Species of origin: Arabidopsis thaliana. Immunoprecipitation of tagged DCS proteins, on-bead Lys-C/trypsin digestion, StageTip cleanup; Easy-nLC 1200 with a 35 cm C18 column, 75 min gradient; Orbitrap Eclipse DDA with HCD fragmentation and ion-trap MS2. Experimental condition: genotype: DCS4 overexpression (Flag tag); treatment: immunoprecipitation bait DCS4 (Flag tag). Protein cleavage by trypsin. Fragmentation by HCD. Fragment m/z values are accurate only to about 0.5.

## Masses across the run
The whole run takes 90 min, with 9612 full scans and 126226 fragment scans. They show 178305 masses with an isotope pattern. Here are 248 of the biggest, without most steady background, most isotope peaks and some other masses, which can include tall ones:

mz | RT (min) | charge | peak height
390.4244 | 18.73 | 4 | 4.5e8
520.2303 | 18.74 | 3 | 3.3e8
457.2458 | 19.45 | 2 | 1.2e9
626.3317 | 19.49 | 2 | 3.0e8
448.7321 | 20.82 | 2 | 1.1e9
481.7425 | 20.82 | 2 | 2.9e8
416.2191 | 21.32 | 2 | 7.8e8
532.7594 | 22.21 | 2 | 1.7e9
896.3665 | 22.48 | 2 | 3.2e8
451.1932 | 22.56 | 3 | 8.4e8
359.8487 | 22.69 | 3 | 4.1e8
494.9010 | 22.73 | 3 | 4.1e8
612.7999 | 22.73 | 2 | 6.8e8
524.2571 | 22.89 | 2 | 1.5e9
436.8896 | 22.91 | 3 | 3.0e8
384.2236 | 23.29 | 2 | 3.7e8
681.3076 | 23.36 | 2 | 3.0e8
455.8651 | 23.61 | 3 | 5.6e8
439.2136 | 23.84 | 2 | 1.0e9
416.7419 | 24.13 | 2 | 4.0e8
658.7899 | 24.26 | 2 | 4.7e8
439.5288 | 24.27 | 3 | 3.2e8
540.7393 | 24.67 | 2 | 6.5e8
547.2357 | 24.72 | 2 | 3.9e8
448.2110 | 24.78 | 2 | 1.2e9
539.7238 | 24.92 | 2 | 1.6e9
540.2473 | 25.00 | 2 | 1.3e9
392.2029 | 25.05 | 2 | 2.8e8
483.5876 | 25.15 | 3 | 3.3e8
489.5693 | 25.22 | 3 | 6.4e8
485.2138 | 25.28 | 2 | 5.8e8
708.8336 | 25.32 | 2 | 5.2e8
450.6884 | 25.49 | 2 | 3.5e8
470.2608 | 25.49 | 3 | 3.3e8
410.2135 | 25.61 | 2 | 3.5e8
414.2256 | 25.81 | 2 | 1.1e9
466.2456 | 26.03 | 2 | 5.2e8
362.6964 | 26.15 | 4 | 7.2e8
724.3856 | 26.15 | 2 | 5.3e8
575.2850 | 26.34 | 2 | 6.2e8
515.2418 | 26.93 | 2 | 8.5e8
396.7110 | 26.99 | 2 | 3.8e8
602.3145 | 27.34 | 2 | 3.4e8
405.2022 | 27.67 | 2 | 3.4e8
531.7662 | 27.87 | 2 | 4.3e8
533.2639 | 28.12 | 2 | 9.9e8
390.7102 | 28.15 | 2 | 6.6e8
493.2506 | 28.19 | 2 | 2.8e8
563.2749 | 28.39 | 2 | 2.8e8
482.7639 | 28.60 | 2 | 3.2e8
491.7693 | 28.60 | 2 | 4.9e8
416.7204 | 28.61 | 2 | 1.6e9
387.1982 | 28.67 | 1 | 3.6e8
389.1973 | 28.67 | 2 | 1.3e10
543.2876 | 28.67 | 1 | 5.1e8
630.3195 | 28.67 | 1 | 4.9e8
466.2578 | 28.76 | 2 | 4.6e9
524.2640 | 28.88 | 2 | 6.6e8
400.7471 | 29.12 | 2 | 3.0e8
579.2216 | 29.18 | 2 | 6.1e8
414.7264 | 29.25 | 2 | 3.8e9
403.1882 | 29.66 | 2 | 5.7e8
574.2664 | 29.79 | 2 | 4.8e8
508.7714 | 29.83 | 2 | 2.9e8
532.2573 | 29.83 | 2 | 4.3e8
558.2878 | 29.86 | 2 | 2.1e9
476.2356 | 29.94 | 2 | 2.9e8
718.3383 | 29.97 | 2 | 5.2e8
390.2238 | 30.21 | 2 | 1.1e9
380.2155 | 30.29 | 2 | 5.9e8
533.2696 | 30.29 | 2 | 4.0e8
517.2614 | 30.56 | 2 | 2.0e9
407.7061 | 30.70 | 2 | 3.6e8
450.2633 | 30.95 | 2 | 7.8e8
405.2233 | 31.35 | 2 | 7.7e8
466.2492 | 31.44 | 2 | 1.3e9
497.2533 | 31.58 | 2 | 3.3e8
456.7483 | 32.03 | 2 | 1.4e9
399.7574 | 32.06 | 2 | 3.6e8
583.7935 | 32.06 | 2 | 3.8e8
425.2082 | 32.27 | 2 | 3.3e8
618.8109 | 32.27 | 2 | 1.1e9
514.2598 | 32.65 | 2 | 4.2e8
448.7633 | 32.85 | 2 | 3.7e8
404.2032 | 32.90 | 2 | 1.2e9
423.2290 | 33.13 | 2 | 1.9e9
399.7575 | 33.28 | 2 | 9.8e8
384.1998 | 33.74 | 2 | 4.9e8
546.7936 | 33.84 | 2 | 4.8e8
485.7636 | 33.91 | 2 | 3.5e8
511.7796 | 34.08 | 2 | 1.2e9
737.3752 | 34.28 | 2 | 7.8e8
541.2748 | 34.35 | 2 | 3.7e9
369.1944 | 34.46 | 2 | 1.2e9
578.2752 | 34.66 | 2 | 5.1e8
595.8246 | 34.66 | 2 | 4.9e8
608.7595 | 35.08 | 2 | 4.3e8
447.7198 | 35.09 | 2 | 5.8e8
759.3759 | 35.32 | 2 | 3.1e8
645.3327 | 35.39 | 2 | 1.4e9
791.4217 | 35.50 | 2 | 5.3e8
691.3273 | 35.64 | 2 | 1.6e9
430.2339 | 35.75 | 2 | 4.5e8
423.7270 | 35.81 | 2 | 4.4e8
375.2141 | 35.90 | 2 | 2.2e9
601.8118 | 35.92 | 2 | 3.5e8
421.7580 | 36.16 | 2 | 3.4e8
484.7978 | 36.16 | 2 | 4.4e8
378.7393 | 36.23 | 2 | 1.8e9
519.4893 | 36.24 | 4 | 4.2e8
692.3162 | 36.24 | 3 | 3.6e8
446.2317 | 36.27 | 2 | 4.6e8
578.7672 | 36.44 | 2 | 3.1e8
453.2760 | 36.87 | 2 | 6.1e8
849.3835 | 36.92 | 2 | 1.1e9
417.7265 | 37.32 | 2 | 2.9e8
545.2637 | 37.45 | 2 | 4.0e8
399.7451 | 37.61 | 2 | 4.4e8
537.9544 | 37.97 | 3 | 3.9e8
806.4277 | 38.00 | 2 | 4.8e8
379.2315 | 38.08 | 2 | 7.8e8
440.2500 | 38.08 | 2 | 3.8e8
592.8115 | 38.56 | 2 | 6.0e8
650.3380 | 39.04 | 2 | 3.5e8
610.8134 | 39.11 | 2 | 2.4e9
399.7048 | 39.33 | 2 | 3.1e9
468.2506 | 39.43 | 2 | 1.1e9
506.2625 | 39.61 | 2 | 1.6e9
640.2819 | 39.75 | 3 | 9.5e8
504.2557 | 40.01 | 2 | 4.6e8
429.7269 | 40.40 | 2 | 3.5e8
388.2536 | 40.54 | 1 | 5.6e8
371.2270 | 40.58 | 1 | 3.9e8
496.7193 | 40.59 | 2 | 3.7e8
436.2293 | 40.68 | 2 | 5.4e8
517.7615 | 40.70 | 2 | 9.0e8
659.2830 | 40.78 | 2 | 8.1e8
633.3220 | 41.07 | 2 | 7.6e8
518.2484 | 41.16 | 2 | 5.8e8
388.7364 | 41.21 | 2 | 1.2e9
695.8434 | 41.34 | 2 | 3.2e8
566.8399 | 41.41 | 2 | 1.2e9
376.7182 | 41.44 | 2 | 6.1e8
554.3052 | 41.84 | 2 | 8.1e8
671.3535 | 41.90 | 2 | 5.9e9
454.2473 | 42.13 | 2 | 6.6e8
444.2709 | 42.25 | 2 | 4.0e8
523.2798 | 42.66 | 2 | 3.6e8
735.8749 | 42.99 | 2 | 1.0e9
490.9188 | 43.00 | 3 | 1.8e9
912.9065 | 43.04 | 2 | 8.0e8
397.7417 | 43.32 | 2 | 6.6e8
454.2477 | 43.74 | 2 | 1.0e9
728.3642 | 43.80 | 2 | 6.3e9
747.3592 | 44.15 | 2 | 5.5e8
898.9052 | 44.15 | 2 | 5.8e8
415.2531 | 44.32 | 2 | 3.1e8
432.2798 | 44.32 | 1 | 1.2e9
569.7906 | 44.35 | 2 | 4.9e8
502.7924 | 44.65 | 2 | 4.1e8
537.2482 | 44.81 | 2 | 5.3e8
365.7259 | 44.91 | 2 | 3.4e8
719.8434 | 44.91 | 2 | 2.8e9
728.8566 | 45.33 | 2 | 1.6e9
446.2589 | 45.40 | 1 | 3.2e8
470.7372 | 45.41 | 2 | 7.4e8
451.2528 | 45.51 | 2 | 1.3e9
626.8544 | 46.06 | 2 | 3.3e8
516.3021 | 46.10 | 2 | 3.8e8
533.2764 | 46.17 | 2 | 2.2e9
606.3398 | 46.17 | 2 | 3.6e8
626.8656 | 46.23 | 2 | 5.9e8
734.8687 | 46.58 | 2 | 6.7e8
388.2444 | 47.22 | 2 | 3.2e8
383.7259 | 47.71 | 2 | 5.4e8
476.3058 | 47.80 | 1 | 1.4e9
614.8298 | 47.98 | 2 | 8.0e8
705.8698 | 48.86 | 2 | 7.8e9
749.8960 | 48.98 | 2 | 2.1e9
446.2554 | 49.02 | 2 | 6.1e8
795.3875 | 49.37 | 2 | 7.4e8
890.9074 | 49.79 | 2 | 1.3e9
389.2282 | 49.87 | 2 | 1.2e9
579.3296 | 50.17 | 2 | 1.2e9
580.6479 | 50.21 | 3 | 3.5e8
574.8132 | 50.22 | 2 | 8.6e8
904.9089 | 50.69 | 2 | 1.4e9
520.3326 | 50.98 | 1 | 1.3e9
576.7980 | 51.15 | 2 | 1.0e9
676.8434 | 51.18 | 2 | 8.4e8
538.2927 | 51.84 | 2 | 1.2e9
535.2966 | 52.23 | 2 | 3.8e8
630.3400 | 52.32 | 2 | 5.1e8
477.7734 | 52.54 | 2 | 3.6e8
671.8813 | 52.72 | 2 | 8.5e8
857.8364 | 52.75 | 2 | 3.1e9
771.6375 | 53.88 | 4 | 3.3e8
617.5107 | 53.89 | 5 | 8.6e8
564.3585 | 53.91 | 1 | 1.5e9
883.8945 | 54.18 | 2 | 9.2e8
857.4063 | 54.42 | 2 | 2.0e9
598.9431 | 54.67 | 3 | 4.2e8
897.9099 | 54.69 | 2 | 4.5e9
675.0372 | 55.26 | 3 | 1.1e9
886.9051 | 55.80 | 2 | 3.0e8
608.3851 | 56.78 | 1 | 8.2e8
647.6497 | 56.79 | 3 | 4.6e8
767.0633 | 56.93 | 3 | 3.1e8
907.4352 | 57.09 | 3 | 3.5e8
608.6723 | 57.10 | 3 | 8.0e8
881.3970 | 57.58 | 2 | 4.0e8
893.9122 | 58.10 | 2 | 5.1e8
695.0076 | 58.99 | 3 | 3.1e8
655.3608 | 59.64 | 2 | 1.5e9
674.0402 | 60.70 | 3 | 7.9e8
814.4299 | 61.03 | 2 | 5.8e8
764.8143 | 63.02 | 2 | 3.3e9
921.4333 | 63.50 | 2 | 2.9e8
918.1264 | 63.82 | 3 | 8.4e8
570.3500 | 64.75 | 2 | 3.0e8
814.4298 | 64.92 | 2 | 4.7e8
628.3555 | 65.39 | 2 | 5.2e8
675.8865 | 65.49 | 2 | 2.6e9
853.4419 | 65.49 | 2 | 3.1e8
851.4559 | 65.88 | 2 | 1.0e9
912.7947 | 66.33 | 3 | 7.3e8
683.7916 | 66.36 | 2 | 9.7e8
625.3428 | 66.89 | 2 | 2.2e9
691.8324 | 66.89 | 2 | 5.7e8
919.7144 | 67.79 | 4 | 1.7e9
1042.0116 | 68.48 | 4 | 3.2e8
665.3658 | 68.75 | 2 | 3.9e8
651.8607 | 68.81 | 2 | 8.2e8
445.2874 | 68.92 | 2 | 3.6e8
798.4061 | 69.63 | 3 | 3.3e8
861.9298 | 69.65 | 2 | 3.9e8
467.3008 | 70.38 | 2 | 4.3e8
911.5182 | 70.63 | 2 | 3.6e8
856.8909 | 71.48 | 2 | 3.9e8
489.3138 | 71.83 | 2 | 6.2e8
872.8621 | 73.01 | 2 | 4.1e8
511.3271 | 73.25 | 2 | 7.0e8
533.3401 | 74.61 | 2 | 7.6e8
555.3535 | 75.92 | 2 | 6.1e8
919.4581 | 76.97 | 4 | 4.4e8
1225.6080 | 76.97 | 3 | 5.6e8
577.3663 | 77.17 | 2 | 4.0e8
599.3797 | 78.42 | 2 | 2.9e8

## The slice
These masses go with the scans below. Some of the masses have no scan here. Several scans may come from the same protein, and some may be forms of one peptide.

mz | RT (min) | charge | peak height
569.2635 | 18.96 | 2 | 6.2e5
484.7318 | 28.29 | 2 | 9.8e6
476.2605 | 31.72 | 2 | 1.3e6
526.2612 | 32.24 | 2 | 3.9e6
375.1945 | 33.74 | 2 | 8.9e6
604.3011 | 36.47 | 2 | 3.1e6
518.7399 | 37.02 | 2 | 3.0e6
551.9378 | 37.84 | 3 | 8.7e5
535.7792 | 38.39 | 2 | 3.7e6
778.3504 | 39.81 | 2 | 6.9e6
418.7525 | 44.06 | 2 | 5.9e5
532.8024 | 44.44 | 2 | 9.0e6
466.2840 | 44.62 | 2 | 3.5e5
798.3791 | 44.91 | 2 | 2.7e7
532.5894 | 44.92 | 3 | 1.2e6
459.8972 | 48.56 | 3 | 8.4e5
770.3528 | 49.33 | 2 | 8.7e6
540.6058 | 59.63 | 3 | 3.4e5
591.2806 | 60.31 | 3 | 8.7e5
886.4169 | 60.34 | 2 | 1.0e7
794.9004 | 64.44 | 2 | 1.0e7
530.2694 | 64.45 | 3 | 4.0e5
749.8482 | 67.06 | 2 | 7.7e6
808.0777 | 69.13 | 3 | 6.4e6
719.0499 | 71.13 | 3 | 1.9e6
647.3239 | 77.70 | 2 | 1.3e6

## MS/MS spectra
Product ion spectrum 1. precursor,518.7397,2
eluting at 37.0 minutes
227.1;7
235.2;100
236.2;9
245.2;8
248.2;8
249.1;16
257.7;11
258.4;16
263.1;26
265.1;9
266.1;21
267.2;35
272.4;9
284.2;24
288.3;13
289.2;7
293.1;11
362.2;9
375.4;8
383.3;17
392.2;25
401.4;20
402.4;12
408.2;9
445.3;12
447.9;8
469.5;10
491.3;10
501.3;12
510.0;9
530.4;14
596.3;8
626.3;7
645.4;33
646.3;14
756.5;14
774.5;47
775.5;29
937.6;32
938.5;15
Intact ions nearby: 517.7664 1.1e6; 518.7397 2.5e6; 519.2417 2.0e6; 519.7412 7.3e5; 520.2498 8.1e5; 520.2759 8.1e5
Possible identities:
* VYEDFVQH 99%
Annotation:
m/z 284.2: y2
m/z 383.3: y3
m/z 530.4: y4
m/z 645.4: y5
m/z 774.5: y6
m/z 937.6: y7
m/z 469.5: y7++
m/z 263.1: b2
m/z 392.2: b3
m/z 267.2: y2-NH3
m/z 245.2: b2-H2O
m/z 235.2: a2
m/z 626.3: a5
m/z 266.1: y2-H2O or y4++
m/z 510.0: prec-H2O++
m/z 646.3: y5 13C
m/z 775.5: y6 13C
m/z 938.5: y7 13C

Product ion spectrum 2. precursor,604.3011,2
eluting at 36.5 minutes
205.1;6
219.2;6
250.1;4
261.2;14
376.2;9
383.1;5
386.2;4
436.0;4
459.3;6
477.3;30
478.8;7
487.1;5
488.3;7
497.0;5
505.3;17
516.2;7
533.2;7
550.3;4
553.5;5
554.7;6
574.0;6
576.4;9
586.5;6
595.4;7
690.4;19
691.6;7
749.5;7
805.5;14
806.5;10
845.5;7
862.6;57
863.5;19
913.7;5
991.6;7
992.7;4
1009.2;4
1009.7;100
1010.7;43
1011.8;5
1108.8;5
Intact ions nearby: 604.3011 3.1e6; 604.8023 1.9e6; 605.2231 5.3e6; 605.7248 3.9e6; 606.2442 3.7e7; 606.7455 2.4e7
Possible identities:
* VVFGDNVTDGGK 99%
Annotation:
m/z 261.2: y3
m/z 376.2: y4
m/z 477.3: y5
m/z 576.4: y6
m/z 690.4: y7
m/z 805.5: y8
m/z 862.6: y9
m/z 1009.7: y10
m/z 505.3: y10++
m/z 459.3: y5-H2O
m/z 845.5: y9-NH3
m/z 991.6: y10-H2O
m/z 595.4: prec-H2O++
m/z 691.6: y7 13C
m/z 863.5: y9 13C
m/z 992.7: y10-H2O 13C
m/z 1010.7: y10 13C

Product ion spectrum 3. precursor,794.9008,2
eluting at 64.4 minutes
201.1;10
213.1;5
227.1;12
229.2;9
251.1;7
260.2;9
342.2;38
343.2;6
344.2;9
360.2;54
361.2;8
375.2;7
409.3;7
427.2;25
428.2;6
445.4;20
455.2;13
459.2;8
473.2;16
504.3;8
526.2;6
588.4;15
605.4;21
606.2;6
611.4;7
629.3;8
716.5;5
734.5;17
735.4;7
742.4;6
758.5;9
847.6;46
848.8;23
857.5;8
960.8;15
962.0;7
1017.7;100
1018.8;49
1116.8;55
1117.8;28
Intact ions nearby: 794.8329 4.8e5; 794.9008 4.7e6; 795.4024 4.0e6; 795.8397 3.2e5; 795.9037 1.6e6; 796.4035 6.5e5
Possible identities:
* EDDIVGILETEDIK 99%
Annotation:
m/z 260.2: y2
m/z 375.2: y3
m/z 504.3: y4
m/z 605.4: y5
m/z 734.5: y6
m/z 847.6: y7
m/z 960.8: y8
m/z 1017.7: y9
m/z 1116.8: y10
m/z 360.2: b3
m/z 473.2: b4
m/z 629.3: b6
m/z 742.4: b7
m/z 588.4: y5-NH3
m/z 716.5: y6-H2O
m/z 227.1: b2-H2O
m/z 342.2: b3-H2O
m/z 455.2: b4-H2O
m/z 611.4: b6-H2O
m/z 445.4: a4
m/z 361.2: b3 13C
m/z 606.2: y5 13C
m/z 735.4: y6 13C
m/z 848.8: y7 13C
m/z 1018.8: y9 13C
m/z 1117.8: y10 13C

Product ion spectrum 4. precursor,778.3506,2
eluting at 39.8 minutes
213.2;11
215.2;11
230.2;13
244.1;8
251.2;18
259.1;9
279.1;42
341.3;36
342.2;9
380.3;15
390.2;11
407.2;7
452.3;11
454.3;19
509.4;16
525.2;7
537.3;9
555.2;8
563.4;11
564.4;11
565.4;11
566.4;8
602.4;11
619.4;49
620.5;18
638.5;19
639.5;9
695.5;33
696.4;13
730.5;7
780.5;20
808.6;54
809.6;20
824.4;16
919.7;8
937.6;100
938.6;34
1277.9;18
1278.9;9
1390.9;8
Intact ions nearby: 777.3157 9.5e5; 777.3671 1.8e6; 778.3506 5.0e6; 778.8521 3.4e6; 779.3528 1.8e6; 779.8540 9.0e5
Possible identities:
* IHEEEGIEPDQLM[Oxidation] 99%
Annotation:
m/z 279.1: y2
m/z 407.2: y3
m/z 619.4: y5
m/z 251.2: b2
m/z 380.3: b3
m/z 509.4: b4
m/z 638.5: b5
m/z 695.5: b6
m/z 808.6: b7
m/z 937.6: b8
m/z 1277.9: b11
m/z 1390.9: b12
m/z 390.2: y3-NH3
m/z 602.4: y5-NH3
m/z 730.5: y6-H2O
m/z 919.7: b8-H2O
m/z 780.5: a7
m/z 639.5: b5 13C
m/z 696.4: b6 13C
m/z 809.6: b7 13C
m/z 938.6: b8 13C
m/z 1278.9: b11 13C

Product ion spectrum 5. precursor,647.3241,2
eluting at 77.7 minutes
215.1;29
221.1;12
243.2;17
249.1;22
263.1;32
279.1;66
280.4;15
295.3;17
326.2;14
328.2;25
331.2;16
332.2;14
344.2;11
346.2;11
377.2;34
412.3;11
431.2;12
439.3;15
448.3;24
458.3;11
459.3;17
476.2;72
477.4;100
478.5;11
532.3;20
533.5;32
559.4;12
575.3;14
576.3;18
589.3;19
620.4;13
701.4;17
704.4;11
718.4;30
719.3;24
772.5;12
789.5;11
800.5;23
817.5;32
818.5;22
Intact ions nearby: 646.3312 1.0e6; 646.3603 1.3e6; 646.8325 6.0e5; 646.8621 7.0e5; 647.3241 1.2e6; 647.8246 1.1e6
Possible identities:
* DM[Oxidation]NVIEVPTFL 99%
Annotation:
m/z 279.1: y2
m/z 477.4: y4
m/z 576.3: y5
m/z 818.5: y7
m/z 263.1: b2
m/z 377.2: b3
m/z 476.2: b4
m/z 589.3: b5
m/z 718.4: b6
m/z 817.5: b7
m/z 800.5: y7-H2O
m/z 458.3: b4-H2O
m/z 701.4: b6-NH3
m/z 448.3: a4
m/z 789.5: a7
m/z 459.3: b4-NH3 or y4-H2O
m/z 478.5: y4 13C

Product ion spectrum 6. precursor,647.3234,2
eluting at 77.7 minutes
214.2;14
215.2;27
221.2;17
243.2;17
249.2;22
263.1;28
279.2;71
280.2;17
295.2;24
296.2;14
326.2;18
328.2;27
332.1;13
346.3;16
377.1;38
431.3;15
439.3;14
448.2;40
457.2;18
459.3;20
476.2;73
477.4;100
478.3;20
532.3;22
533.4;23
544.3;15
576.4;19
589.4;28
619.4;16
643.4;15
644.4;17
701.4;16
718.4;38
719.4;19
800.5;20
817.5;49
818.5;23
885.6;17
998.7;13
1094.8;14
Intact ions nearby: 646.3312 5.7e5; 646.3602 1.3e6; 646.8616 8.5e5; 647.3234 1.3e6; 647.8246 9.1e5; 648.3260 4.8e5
The same precursor as scan 5 and at about the same time. Recurring here: scan 5's b3, b4, b5, b6, b7, y2, y4 and y5.
Possible identities:
* DM[Oxidation]NVIEVPTFL 99%
Annotation:
m/z 279.2: y2
m/z 477.4: y4
m/z 576.4: y5
m/z 263.1: b2
m/z 377.1: b3
m/z 476.2: b4
m/z 589.4: b5
m/z 718.4: b6
m/z 817.5: b7
m/z 701.4: b6-NH3
m/z 448.2: a4
m/z 459.3: y4-H2O or b4-NH3
m/z 800.5: y7-H2O or b7-NH3
m/z 478.3: y4 13C
m/z 719.4: b6 13C

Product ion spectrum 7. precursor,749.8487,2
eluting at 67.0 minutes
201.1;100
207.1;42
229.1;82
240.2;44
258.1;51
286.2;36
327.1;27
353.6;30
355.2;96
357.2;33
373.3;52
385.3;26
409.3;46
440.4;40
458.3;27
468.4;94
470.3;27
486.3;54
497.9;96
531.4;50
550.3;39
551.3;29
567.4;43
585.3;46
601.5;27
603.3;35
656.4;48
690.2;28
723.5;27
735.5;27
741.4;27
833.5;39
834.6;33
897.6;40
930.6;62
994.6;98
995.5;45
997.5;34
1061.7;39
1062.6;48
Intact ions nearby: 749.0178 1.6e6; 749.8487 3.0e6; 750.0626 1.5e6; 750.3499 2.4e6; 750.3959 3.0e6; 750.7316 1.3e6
Possible identities:
* DLGSLVAFEDGTSTS 99%
Annotation:
m/z 207.1: y2
m/z 229.1: b2
m/z 286.2: b3
m/z 373.3: b4
m/z 486.3: b5
m/z 585.3: b6
m/z 656.4: b7
m/z 355.2: b4-H2O
m/z 201.1: a2
m/z 258.1: a3
m/z 458.3: a5
m/z 567.4: y6 or b6-H2O

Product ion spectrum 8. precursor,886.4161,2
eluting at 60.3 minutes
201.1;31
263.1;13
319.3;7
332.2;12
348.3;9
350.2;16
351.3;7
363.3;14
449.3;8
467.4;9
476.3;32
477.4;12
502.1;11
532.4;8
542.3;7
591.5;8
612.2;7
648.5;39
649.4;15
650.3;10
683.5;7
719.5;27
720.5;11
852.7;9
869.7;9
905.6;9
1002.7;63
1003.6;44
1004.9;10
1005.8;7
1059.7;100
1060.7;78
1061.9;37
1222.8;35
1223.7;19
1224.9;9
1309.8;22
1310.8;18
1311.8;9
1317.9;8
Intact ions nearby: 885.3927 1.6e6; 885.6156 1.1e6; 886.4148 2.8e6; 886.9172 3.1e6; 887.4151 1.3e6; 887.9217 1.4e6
Possible identities:
* TVFDSYGPWAGDISTR 99%
Annotation:
m/z 363.3: y3
m/z 476.3: y4
m/z 591.5: y5
m/z 648.5: y6
m/z 719.5: y7
m/z 905.6: y8
m/z 1002.7: y9
m/z 502.1: y9++
m/z 1059.7: y10
m/z 1222.8: y11
m/z 612.2: y11++
m/z 1309.8: y12
m/z 201.1: b2
m/z 348.3: b3
m/z 532.4: b5-H2O
m/z 477.4: y4 13C
m/z 649.4: y6 13C
m/z 720.5: y7 13C
m/z 1003.6: y9 13C
m/z 1060.7: y10 13C
m/z 1223.7: y11 13C
m/z 1310.8: y12 13C

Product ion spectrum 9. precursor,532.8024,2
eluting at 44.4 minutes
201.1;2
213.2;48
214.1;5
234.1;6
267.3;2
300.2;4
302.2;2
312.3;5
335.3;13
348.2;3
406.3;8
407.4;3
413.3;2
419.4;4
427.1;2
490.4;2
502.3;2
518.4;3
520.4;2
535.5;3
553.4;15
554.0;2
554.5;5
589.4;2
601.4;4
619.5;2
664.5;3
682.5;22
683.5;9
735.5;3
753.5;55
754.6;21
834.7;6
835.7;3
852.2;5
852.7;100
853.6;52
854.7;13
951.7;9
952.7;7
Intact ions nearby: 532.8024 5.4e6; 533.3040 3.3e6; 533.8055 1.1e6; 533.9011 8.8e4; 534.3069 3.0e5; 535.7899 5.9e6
Possible identities:
* LVVAEFATSK 99%
Annotation:
m/z 234.1: y2
m/z 335.3: y3
m/z 406.3: y4
m/z 553.4: y5
m/z 682.5: y6
m/z 753.5: y7
m/z 852.7: y8
m/z 427.1: y8++
m/z 951.7: y9
m/z 213.2: b2
m/z 312.3: b3
m/z 535.5: y5-H2O
m/z 664.5: y6-H2O
m/z 735.5: y7-H2O
m/z 834.7: y8-H2O
m/z 407.4: y4 13C
m/z 683.5: y6 13C
m/z 754.6: y7 13C
m/z 835.7: y8-H2O 13C
m/z 853.6: y8 13C
m/z 952.7: y9 13C

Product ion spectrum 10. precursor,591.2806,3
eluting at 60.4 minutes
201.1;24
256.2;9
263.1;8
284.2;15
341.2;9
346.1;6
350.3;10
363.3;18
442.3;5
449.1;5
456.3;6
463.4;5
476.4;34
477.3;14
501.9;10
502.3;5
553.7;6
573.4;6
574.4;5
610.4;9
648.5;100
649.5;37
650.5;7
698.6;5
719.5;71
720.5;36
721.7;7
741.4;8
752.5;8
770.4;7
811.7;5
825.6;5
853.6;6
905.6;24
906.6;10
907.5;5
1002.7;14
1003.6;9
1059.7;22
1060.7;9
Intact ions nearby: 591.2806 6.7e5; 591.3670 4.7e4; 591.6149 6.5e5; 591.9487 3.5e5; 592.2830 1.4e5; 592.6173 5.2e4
The same neutral mass as scan 8, in a different charge state and at about the same time. The peaks in common include scan 8's y3, y4, y6, y7, y8, y9, y9++ and y10.
Possible identities:
* TVFDSYGPWAGDISTR 99%
Annotation:
m/z 363.3: y3
m/z 476.4: y4
m/z 648.5: y6
m/z 719.5: y7
m/z 905.6: y8
m/z 1002.7: y9
m/z 501.9: y9++
m/z 1059.7: y10
m/z 463.4: b4
m/z 770.4: b7
m/z 573.4: y5-H2O
m/z 752.5: b7-H2O
m/z 477.3: y4 13C
m/z 649.5: y6 13C
m/z 720.5: y7 13C
m/z 906.6: y8 13C
m/z 1003.6: y9 13C
m/z 1060.7: y10 13C

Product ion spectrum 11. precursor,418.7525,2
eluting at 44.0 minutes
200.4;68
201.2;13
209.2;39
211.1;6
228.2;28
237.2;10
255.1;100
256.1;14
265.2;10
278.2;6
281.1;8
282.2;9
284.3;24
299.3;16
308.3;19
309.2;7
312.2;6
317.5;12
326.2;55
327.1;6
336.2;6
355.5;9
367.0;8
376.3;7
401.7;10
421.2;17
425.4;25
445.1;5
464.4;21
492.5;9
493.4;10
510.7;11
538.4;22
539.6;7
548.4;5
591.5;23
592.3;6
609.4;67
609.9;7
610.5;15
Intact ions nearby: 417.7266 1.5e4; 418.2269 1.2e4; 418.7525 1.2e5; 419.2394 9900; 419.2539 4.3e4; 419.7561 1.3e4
Possible identities:
* NIAIVAHV 99%
Annotation:
m/z 255.1: y2
m/z 326.2: y3
m/z 425.4: y4
m/z 538.4: y5
m/z 609.4: y6
m/z 228.2: b2
m/z 299.3: b3
m/z 237.2: y2-H2O
m/z 308.3: y3-H2O
m/z 211.1: b2-NH3
m/z 282.2: b3-NH3
m/z 493.4: b5-H2O
m/z 200.4: a2
m/z 539.6: y5 13C

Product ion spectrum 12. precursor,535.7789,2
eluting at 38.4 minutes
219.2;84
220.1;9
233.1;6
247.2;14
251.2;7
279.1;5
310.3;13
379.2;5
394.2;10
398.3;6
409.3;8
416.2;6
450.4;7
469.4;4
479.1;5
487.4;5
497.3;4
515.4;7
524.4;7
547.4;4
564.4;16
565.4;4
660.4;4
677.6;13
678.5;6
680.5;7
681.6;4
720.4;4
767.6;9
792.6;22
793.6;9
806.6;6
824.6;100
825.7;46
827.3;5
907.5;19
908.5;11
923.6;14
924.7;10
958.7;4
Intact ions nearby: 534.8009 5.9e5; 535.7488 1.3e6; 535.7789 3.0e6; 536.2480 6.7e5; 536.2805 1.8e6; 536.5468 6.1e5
Possible identities:
* FVGSGVDVYK 99%
Annotation:
m/z 310.3: y2
m/z 409.3: y3
m/z 524.4: y4
m/z 680.5: y6
m/z 767.6: y7
m/z 824.6: y8
m/z 923.6: y9
m/z 247.2: b2
m/z 547.4: b6
m/z 806.6: y8-H2O
m/z 219.2: a2
m/z 681.6: y6 13C
m/z 825.7: y8 13C

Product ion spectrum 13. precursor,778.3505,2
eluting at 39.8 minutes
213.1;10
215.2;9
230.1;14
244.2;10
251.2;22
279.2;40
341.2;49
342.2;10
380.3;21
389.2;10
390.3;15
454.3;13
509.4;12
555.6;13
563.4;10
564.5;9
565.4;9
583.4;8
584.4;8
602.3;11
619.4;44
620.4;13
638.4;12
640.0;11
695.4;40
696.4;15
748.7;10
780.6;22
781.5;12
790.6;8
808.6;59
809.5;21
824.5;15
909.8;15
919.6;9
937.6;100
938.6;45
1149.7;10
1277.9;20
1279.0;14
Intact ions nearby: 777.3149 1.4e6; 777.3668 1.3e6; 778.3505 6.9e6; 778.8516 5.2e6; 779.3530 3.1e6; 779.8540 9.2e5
The same precursor as scan 4 and at about the same time. Recurring here: that scan's b4, b5, b6, b7, b8, b11, y2 and y5.
Possible identities:
* IHEEEGIEPDQLM[Oxidation] 99%
Annotation:
m/z 279.2: y2
m/z 619.4: y5
m/z 251.2: b2
m/z 380.3: b3
m/z 509.4: b4
m/z 638.4: b5
m/z 695.4: b6
m/z 808.6: b7
m/z 937.6: b8
m/z 1149.7: b10
m/z 1277.9: b11
m/z 389.2: y3-H2O
m/z 390.3: y3-NH3
m/z 602.3: y5-NH3
m/z 790.6: b7-H2O
m/z 919.6: b8-H2O
m/z 696.4: b6 13C
m/z 809.5: b7 13C
m/z 938.6: b8 13C
m/z 1279.0: b11 13C

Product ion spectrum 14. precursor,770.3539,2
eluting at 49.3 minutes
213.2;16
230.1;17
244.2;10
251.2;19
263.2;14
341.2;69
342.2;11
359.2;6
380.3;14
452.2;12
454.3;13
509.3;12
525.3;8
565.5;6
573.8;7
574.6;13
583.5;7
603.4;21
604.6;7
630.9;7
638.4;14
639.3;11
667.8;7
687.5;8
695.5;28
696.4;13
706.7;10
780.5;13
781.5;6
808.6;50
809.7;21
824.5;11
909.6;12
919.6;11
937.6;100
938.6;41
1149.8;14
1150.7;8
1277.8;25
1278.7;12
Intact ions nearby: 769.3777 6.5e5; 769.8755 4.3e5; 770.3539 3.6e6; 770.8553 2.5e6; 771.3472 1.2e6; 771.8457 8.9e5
Against scan 13, the neutral mass is about 15.99 Da lighter. Shared peaks include scan 13's b3, b4, b5, b6, b7, b8, b10 and b11. Moved by the same mass: that scan's y2 to 263.2, y5 to 603.4.
Possible identities:
* IHEEEGIEPDQLM 99%
Annotation:
m/z 263.2: y2
m/z 603.4: y5
m/z 251.2: b2
m/z 380.3: b3
m/z 509.3: b4
m/z 638.4: b5
m/z 695.5: b6
m/z 808.6: b7
m/z 937.6: b8
m/z 1149.8: b10
m/z 1277.8: b11
m/z 919.6: b8-H2O
m/z 780.5: a7
m/z 909.6: a8
m/z 604.6: y5 13C
m/z 696.4: b6 13C
m/z 809.7: b7 13C
m/z 938.6: b8 13C
m/z 1150.7: b10 13C
m/z 1278.7: b11 13C

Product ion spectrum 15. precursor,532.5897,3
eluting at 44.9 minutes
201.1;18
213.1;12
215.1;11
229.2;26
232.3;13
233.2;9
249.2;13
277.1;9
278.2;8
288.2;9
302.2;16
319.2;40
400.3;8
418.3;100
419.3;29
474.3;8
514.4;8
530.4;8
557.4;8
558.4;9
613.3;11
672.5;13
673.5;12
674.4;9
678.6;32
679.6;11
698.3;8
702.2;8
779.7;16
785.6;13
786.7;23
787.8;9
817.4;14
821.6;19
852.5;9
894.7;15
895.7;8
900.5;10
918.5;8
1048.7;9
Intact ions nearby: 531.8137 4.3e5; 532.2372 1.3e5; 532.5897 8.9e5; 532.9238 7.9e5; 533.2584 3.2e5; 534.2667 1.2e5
Possible identities:
* VEDGETADTFIVSGR 99%
Annotation:
m/z 232.3: y2
m/z 319.2: y3
m/z 418.3: y4
m/z 678.6: y6
m/z 779.7: y7
m/z 229.2: b2
m/z 530.4: b5
m/z 817.4: b8
m/z 918.5: b9
m/z 302.2: y3-NH3
m/z 514.4: y5-NH3
m/z 613.3: b6-H2O
m/z 400.3: y4-H2O or b8-H2O++
m/z 419.3: y4 13C
m/z 679.6: y6 13C

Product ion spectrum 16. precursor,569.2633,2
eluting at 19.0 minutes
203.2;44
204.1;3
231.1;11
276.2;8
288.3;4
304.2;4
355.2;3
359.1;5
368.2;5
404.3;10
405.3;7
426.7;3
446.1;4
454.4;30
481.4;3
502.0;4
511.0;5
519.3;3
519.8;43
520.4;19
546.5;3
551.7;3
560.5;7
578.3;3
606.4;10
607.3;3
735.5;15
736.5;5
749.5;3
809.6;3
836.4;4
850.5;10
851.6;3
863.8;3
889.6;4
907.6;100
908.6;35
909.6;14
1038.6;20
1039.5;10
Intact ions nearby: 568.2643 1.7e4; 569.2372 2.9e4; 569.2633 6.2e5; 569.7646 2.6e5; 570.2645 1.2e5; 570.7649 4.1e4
Possible identities:
* VMGDESDKTR 99%
Annotation:
m/z 276.2: y2
m/z 404.3: y3
m/z 519.3: y4
m/z 606.4: y5
m/z 735.5: y6
m/z 850.5: y7
m/z 907.6: y8
m/z 454.4: y8++
m/z 1038.6: y9
m/z 519.8: y9++
m/z 231.1: b2
m/z 288.3: b3
m/z 889.6: y8-H2O
m/z 203.2: a2
m/z 560.5: prec-H2O++
m/z 607.3: y5 13C
m/z 736.5: y6 13C
m/z 851.6: y7 13C
m/z 908.6: y8 13C
m/z 1039.5: y9 13C

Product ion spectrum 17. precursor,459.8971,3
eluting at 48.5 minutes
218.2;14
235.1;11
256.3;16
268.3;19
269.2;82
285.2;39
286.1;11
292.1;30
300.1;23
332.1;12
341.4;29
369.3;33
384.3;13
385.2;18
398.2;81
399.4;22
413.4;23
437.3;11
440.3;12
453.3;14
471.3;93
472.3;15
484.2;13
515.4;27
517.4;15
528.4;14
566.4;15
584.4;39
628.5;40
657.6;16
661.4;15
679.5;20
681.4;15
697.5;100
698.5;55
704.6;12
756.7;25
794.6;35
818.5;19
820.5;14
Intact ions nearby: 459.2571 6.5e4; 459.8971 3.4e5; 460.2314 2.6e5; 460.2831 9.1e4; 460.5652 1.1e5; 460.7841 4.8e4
Possible identities:
* IFHPSDPLSDLH 99%
Annotation:
m/z 269.2: y2
m/z 384.3: y3
m/z 471.3: y4
m/z 584.4: y5
m/z 681.4: y6
m/z 341.4: y6++
m/z 697.5: b6
m/z 794.6: b7
m/z 472.3: y4 13C
m/z 698.5: b6 13C

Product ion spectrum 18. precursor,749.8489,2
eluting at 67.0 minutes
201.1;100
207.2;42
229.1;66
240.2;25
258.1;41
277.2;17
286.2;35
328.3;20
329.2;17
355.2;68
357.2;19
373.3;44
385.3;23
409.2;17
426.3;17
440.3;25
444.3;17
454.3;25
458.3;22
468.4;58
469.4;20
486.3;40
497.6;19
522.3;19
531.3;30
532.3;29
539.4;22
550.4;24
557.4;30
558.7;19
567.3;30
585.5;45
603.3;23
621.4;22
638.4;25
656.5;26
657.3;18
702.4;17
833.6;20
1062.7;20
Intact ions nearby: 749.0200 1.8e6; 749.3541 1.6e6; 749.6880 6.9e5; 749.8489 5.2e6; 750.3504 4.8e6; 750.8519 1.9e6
The same precursor as scan 7 and at about the same time. The peaks in common include scan 7's b2, b3, b4, b5, b6, b7 and y2.
Possible identities:
* DLGSLVAFEDGTSTS 99%
Annotation:
m/z 207.2: y2
m/z 567.3: y6
m/z 229.1: b2
m/z 286.2: b3
m/z 373.3: b4
m/z 486.3: b5
m/z 585.5: b6
m/z 656.5: b7
m/z 277.2: y3-NH3
m/z 355.2: b4-H2O
m/z 468.4: b5-H2O
m/z 638.4: b7-H2O
m/z 201.1: a2
m/z 258.1: a3
m/z 458.3: a5
m/z 557.4: a6
m/z 469.4: b5-H2O 13C

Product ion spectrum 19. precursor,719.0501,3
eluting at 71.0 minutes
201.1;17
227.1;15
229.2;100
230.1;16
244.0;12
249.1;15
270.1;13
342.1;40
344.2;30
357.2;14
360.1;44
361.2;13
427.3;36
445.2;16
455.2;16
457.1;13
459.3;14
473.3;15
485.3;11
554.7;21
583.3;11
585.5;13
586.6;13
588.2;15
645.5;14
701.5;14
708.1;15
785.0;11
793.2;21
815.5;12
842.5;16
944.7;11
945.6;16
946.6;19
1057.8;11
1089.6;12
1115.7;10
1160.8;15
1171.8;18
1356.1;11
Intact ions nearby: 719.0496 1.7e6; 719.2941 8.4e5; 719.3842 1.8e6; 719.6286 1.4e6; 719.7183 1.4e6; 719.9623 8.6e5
Against scan 3, this peptide measures about 566.34 Da heavier. Shared peaks include that scan's b3 and b4. Moved by the same mass: scan 3's y5 to 1171.8 (y10 here).
Possible identities:
* EDDIVGILETEDIKDLKPL 90%
Annotation:
m/z 229.2: y2
m/z 357.2: y3
m/z 585.5: y5
m/z 1171.8: y10
m/z 842.5: y15++
m/z 360.1: b3
m/z 473.3: b4
m/z 227.1: b2-H2O
m/z 342.1: b3-H2O
m/z 455.2: b4-H2O
m/z 445.2: a4
m/z 361.2: b3 13C

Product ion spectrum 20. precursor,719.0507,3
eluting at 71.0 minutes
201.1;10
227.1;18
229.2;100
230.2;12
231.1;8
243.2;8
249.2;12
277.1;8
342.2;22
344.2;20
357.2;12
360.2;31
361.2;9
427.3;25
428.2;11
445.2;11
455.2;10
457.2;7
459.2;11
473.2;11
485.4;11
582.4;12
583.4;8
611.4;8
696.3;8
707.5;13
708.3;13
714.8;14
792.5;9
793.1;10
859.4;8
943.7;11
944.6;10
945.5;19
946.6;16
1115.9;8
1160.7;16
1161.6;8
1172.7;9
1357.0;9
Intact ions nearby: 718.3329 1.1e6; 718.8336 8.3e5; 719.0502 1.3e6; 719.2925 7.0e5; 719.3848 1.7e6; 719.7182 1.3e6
Same precursor as scan 19 and at about the same time. Recurring here: that scan's b3, b4, y2 and y3.
Possible identities:
* EDDIVGILETEDIKDLKPL 90%
Annotation:
m/z 229.2: y2
m/z 357.2: y3
m/z 707.5: y12++
m/z 792.5: y14++
m/z 360.2: b3
m/z 473.2: b4
m/z 227.1: b2-H2O
m/z 342.2: b3-H2O
m/z 455.2: b4-H2O
m/z 611.4: b6-H2O
m/z 445.2: a4
m/z 361.2: b3 13C

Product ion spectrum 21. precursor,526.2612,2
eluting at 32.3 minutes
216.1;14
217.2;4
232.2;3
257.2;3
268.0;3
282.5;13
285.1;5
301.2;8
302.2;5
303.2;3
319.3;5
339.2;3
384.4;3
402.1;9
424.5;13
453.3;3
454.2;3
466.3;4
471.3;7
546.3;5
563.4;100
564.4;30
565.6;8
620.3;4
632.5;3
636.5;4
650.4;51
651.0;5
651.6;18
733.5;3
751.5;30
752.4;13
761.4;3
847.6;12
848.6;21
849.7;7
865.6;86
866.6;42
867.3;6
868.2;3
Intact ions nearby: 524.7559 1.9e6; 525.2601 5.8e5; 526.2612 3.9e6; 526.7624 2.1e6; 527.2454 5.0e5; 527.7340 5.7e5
Possible identities:
* SVNTSPFSGR 99%
Annotation:
m/z 232.2: y2
m/z 319.3: y3
m/z 466.3: y4
m/z 563.4: y5
m/z 282.5: y5++
m/z 650.4: y6
m/z 751.5: y7
m/z 865.6: y8
m/z 301.2: b3
m/z 546.3: y5-NH3
m/z 632.5: y6-H2O
m/z 847.6: y8-H2O
m/z 424.5: y8-H2O++
m/z 384.4: b4-H2O
m/z 471.3: b5-H2O
m/z 564.4: y5 13C
m/z 752.4: y7 13C
m/z 866.6: y8 13C

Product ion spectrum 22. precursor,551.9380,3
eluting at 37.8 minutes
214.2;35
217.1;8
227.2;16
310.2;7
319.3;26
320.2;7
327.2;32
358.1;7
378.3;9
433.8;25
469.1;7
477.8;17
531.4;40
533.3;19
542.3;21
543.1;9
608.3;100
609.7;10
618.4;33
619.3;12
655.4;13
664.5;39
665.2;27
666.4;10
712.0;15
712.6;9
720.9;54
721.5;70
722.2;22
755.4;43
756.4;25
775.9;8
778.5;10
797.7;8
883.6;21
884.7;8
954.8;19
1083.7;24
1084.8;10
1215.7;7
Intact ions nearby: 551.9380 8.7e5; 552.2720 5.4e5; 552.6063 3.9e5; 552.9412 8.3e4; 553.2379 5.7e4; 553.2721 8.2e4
Possible identities:
* NVLLMEAQHSPDSGR 99%
Annotation:
m/z 319.3: y3
m/z 531.4: y5
m/z 618.4: y6
m/z 755.4: y7
m/z 378.3: y7++
m/z 883.6: y8
m/z 954.8: y9
m/z 477.8: y9++
m/z 1083.7: y10
m/z 542.3: y10++
m/z 664.5: y12++
m/z 720.9: y13++
m/z 214.2: b2
m/z 327.2: b3
m/z 469.1: y9-H2O++
m/z 655.4: y12-H2O++
m/z 310.2: b3-NH3
m/z 712.0: b13++ or y13-H2O++
m/z 619.3: y6 13C
m/z 756.4: y7 13C
m/z 884.7: y8 13C
m/z 1084.8: y10 13C

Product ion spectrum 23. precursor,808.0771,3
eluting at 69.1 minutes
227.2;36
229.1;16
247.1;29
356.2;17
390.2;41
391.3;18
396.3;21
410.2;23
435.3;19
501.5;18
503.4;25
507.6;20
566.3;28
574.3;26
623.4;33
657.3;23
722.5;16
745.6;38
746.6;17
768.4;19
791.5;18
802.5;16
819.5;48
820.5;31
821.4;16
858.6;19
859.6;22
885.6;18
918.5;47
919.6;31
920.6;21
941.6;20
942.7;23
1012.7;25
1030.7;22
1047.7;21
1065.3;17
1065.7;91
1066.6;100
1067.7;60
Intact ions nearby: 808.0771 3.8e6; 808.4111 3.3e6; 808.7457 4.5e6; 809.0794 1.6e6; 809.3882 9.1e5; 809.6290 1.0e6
Possible identities:
* LLEPYEIATVEVPEAHMGPVVE 85%
Annotation:
m/z 247.1: y2
m/z 768.4: y7
m/z 1065.7: y10
m/z 227.2: b2
m/z 356.2: b3
m/z 745.6: b6
m/z 858.6: b7
m/z 1030.7: b9
m/z 1047.7: y10-H2O
m/z 435.3: b4-H2O
m/z 1012.7: b9-H2O
m/z 802.5: prec-H2O+++
m/z 746.6: b6 13C

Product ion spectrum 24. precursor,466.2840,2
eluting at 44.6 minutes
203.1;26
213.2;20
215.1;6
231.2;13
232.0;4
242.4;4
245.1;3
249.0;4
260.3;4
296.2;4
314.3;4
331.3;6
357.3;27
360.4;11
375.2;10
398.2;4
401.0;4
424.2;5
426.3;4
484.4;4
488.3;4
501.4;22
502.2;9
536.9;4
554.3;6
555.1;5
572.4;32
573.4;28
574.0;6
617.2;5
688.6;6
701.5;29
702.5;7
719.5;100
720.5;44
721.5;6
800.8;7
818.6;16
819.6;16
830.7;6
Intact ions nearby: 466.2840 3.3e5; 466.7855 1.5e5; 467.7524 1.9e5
Possible identities:
* IVFAGSPIK 99%
Annotation:
m/z 260.3: y2
m/z 357.3: y3
m/z 501.4: y5
m/z 572.4: y6
m/z 719.5: y7
m/z 818.6: y8
m/z 213.2: b2
m/z 360.4: b3
m/z 488.3: b5
m/z 426.3: y4-H2O
m/z 484.4: y5-NH3
m/z 701.5: y7-H2O
m/z 502.2: y5 13C
m/z 720.5: y7 13C

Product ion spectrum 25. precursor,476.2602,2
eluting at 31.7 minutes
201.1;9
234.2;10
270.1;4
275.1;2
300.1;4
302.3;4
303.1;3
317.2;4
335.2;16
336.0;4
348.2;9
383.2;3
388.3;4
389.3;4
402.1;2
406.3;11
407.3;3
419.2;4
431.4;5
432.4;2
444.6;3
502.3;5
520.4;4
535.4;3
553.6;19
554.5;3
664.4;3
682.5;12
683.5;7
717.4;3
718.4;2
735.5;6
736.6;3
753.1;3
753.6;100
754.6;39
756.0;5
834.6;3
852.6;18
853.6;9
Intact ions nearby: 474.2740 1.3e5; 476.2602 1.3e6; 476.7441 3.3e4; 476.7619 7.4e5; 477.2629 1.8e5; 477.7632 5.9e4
Relative to scan 9, this peptide measures about 113.08 Da lighter. Shared peaks include that scan's y2, y3, y4, y5, y6, y7 and y8.
Possible identities:
* VVAEFATSK 99%
Annotation:
m/z 234.2: y2
m/z 335.2: y3
m/z 406.3: y4
m/z 553.6: y5
m/z 682.5: y6
m/z 753.6: y7
m/z 852.6: y8
m/z 317.2: y3-H2O
m/z 388.3: y4-H2O
m/z 389.3: y4-NH3
m/z 535.4: y5-H2O
m/z 664.4: y6-H2O
m/z 735.5: y7-H2O
m/z 834.6: y8-H2O
m/z 407.3: y4 13C
m/z 554.5: y5 13C
m/z 754.6: y7 13C
m/z 853.6: y8 13C

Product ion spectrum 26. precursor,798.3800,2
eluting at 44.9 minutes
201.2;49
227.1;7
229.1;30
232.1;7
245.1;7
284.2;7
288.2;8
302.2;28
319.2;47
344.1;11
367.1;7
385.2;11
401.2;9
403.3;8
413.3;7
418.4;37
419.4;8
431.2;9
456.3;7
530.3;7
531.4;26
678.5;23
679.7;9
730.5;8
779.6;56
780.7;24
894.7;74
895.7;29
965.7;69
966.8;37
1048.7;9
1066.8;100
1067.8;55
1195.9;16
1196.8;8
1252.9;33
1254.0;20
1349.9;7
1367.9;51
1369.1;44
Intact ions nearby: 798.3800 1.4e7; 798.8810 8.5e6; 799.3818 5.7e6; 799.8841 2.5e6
The same neutral mass as scan 15, at another charge and at about the same time. Shared peaks include scan 15's b2, b5, y2, y3, y4, y6 and y7.
Possible identities:
* VEDGETADTFIVSGR 99%
Annotation:
m/z 232.1: y2
m/z 319.2: y3
m/z 418.4: y4
m/z 531.4: y5
m/z 678.5: y6
m/z 779.6: y7
m/z 894.7: y8
m/z 965.7: y9
m/z 1066.8: y10
m/z 1195.9: y11
m/z 1252.9: y12
m/z 1367.9: y13
m/z 229.1: b2
m/z 344.1: b3
m/z 401.2: b4
m/z 530.3: b5
m/z 302.2: y3-NH3
m/z 1048.7: y10-H2O
m/z 1349.9: y13-H2O
m/z 201.2: a2
m/z 419.4: y4 13C
m/z 679.7: y6 13C
m/z 780.7: y7 13C
m/z 895.7: y8 13C
m/z 966.8: y9 13C
m/z 1067.8: y10 13C
m/z 1196.8: y11 13C
m/z 1254.0: y12 13C
m/z 1369.1: y13 13C

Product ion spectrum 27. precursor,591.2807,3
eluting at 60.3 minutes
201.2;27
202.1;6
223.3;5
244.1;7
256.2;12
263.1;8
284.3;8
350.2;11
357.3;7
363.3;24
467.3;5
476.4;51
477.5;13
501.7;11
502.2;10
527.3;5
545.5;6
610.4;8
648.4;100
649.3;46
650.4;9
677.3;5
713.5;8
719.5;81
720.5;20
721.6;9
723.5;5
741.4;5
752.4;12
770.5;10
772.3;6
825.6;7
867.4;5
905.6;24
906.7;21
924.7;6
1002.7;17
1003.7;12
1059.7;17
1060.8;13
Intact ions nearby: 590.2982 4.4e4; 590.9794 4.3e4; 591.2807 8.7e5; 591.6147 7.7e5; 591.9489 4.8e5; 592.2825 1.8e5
The same precursor as scan 10 and at about the same time. The peaks in common include that scan's y3, y4, y6, y7, y8, y9, y9++ and y10.
Possible identities:
* TVFDSYGPWAGDISTR 99%
Annotation:
m/z 363.3: y3
m/z 476.4: y4
m/z 648.4: y6
m/z 719.5: y7
m/z 905.6: y8
m/z 1002.7: y9
m/z 501.7: y9++
m/z 1059.7: y10
m/z 201.2: b2
m/z 713.5: b6
m/z 357.3: b6++
m/z 770.5: b7
m/z 867.4: b8
m/z 527.3: b9++
m/z 752.4: b7-H2O
m/z 477.5: y4 13C
m/z 649.3: y6 13C
m/z 720.5: y7 13C
m/z 1003.7: y9 13C
m/z 1060.8: y10 13C

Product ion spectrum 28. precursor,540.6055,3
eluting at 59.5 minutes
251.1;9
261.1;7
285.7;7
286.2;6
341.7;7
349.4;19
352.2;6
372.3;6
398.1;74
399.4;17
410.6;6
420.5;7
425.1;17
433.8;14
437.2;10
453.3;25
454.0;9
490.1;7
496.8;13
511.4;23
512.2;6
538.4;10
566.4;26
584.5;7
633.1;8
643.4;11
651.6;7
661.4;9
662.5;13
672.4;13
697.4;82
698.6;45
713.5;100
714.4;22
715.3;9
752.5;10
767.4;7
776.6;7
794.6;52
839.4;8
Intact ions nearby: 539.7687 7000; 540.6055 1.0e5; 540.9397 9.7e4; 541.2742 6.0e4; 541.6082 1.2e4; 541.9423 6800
Compared with scan 17, the neutral mass is about 242.13 Da heavier. The peaks in common include that scan's b6 and b7. Shifted by that mass: scan 17's y2 to 511.4 (y4 here), y4 to 713.5 (y6 here).
Possible identities:
* IFHPSDPLSDLHLE 60%
Annotation:
m/z 511.4: y4
m/z 713.5: y6
m/z 697.4: b6
m/z 349.4: b6++
m/z 794.6: b7
m/z 398.1: y3 or b7++
m/z 512.2: y4 13C
m/z 698.6: b6 13C
m/z 714.4: y6 13C

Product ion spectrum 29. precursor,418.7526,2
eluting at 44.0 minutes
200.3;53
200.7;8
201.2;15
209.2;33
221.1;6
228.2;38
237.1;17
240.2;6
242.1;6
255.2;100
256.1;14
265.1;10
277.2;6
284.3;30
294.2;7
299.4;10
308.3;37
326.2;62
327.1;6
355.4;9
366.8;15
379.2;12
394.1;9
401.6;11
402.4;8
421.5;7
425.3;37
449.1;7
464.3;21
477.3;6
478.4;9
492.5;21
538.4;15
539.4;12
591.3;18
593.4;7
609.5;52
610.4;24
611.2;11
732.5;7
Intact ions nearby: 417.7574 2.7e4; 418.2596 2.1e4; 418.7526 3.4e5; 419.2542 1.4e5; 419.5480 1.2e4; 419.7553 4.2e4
The same precursor as scan 11 and at about the same time. Recurring here: scan 11's b2, b3, y2, y3, y4, y5 and y6.
Possible identities:
* NIAIVAHV 99%
Annotation:
m/z 255.2: y2
m/z 326.2: y3
m/z 425.3: y4
m/z 538.4: y5
m/z 609.5: y6
m/z 228.2: b2
m/z 299.4: b3
m/z 308.3: y3-H2O
m/z 200.3: a2
m/z 610.4: y6 13C

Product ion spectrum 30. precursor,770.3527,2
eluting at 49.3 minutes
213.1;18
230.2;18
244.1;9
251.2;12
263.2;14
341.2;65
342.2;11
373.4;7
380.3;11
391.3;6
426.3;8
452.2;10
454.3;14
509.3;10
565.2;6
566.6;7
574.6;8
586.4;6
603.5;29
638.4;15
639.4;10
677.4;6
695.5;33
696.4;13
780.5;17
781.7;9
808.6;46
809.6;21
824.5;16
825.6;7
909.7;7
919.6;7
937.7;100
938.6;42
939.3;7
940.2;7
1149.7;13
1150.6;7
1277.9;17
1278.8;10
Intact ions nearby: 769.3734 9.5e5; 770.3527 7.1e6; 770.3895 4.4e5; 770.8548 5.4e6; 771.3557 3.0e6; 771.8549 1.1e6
Same precursor as scan 14 and at about the same time. Shared peaks include scan 14's b5, b6, b7, b8, b10, b11, y2 and y5.
Possible identities:
* IHEEEGIEPDQLM 99%
Annotation:
m/z 263.2: y2
m/z 391.3: y3
m/z 603.5: y5
m/z 251.2: b2
m/z 380.3: b3
m/z 509.3: b4
m/z 638.4: b5
m/z 695.5: b6
m/z 808.6: b7
m/z 937.7: b8
m/z 1149.7: b10
m/z 1277.9: b11
m/z 373.4: y3-H2O
m/z 586.4: y5-NH3
m/z 677.4: b6-H2O
m/z 919.6: b8-H2O
m/z 780.5: a7
m/z 909.7: a8
m/z 696.4: b6 13C
m/z 809.6: b7 13C
m/z 938.6: b8 13C
m/z 1150.6: b10 13C
m/z 1278.8: b11 13C

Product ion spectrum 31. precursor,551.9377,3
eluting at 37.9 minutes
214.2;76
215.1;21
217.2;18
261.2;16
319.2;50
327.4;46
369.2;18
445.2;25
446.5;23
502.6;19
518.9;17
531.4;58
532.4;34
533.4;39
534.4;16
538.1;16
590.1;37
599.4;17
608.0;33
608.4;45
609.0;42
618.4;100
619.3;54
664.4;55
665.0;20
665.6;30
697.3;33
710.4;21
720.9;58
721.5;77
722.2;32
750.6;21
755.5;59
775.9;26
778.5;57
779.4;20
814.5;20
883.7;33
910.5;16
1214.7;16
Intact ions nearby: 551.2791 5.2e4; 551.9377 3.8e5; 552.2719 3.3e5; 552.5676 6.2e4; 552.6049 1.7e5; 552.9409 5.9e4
Same precursor as scan 22 and at about the same time. Shared peaks include scan 22's b2, b3, y3, y5, y6, y7, y12++ and y13++.
Possible identities:
* NVLLMEAQHSPDSGR 99%
Annotation:
m/z 319.2: y3
m/z 531.4: y5
m/z 618.4: y6
m/z 755.5: y7
m/z 1214.7: y11
m/z 608.0: y11++
m/z 664.4: y12++
m/z 720.9: y13++
m/z 214.2: b2
m/z 327.4: b3
m/z 518.9: b9++
m/z 369.2: y7-H2O++
m/z 619.3: y6 13C

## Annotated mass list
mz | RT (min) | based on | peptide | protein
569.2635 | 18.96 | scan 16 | VMGDESDKTR | CDSP32
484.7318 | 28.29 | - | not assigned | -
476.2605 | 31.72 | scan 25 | VVAEFATSK | CDSP32
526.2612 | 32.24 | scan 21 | SVNTSPFSGR | SVR3
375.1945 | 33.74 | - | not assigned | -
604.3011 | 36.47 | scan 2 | VVFGDNVTDGGK | FTSH12
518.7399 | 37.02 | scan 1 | VYEDFVQH | NOT1
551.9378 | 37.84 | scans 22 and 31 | NVLLMEAQHSPDSGR | PLA1
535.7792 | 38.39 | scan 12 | FVGSGVDVYK | SVR3
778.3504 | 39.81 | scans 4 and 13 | IHEEEGIEPDQLM[Oxidation] | CDSP32
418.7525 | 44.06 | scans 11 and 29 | NIAIVAHV | SVR3
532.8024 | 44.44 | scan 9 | LVVAEFATSK | CDSP32
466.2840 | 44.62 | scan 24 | IVFAGSPIK | RPN10
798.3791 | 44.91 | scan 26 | VEDGETADTFIVSGR | SVR3
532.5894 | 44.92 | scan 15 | VEDGETADTFIVSGR | SVR3
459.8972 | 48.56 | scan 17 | IFHPSDPLSDLH | NOT1
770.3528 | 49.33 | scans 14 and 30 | IHEEEGIEPDQLM | CDSP32
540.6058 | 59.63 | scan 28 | IFHPSDPLSDLHLE (uncertain) | NOT1, if the peptide is right
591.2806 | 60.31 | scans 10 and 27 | TVFDSYGPWAGDISTR | SVR3
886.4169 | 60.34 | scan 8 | TVFDSYGPWAGDISTR | SVR3
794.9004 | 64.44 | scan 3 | EDDIVGILETEDIK | CPN20
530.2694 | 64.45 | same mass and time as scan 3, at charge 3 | EDDIVGILETEDIK | CPN20
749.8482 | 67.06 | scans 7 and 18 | DLGSLVAFEDGTSTS | SVR3
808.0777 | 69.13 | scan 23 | LLEPYEIATVEVPEAHMGPVVE | SVR3
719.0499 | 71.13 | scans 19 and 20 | EDDIVGILETEDIKDLKPL | CPN20
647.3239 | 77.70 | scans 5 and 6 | DM[Oxidation]NVIEVPTFL | CDSP32

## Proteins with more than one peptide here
- Scans 1 and 17: 2 peptides of Transcription regulator (NOT1, F4HVV6). These scans cover residues 651-662 and 1522-1529 of its 2431 residues. Scan 28 may belong here too.
- Scans 3, 19 and 20: 2 peptides of 20 kDa chaperonin, chloroplastic (CPN20, O65282). These scans cover residues 145-163 of its 253 residues.
- Scans 4, 5, 6, 9, 13, 14, 16, 25 and 30: 5 peptides of Thioredoxin-like protein CDSP32, chloroplastic (CDSP32, Q9SGS4). These scans cover residues 95-104, 130-139, 162-174 and 259-269 of its 302 residues.
- Scans 7, 8, 10, 11, 12, 15, 18, 21, 23, 26, 27 and 29: 7 peptides of Putative elongation factor TypA-like SVR3, chloroplastic (SVR3, F4K410). These scans cover residues 84-91, 389-398, 424-438, 473-494, 545-575 and 588-597 of its 675 residues.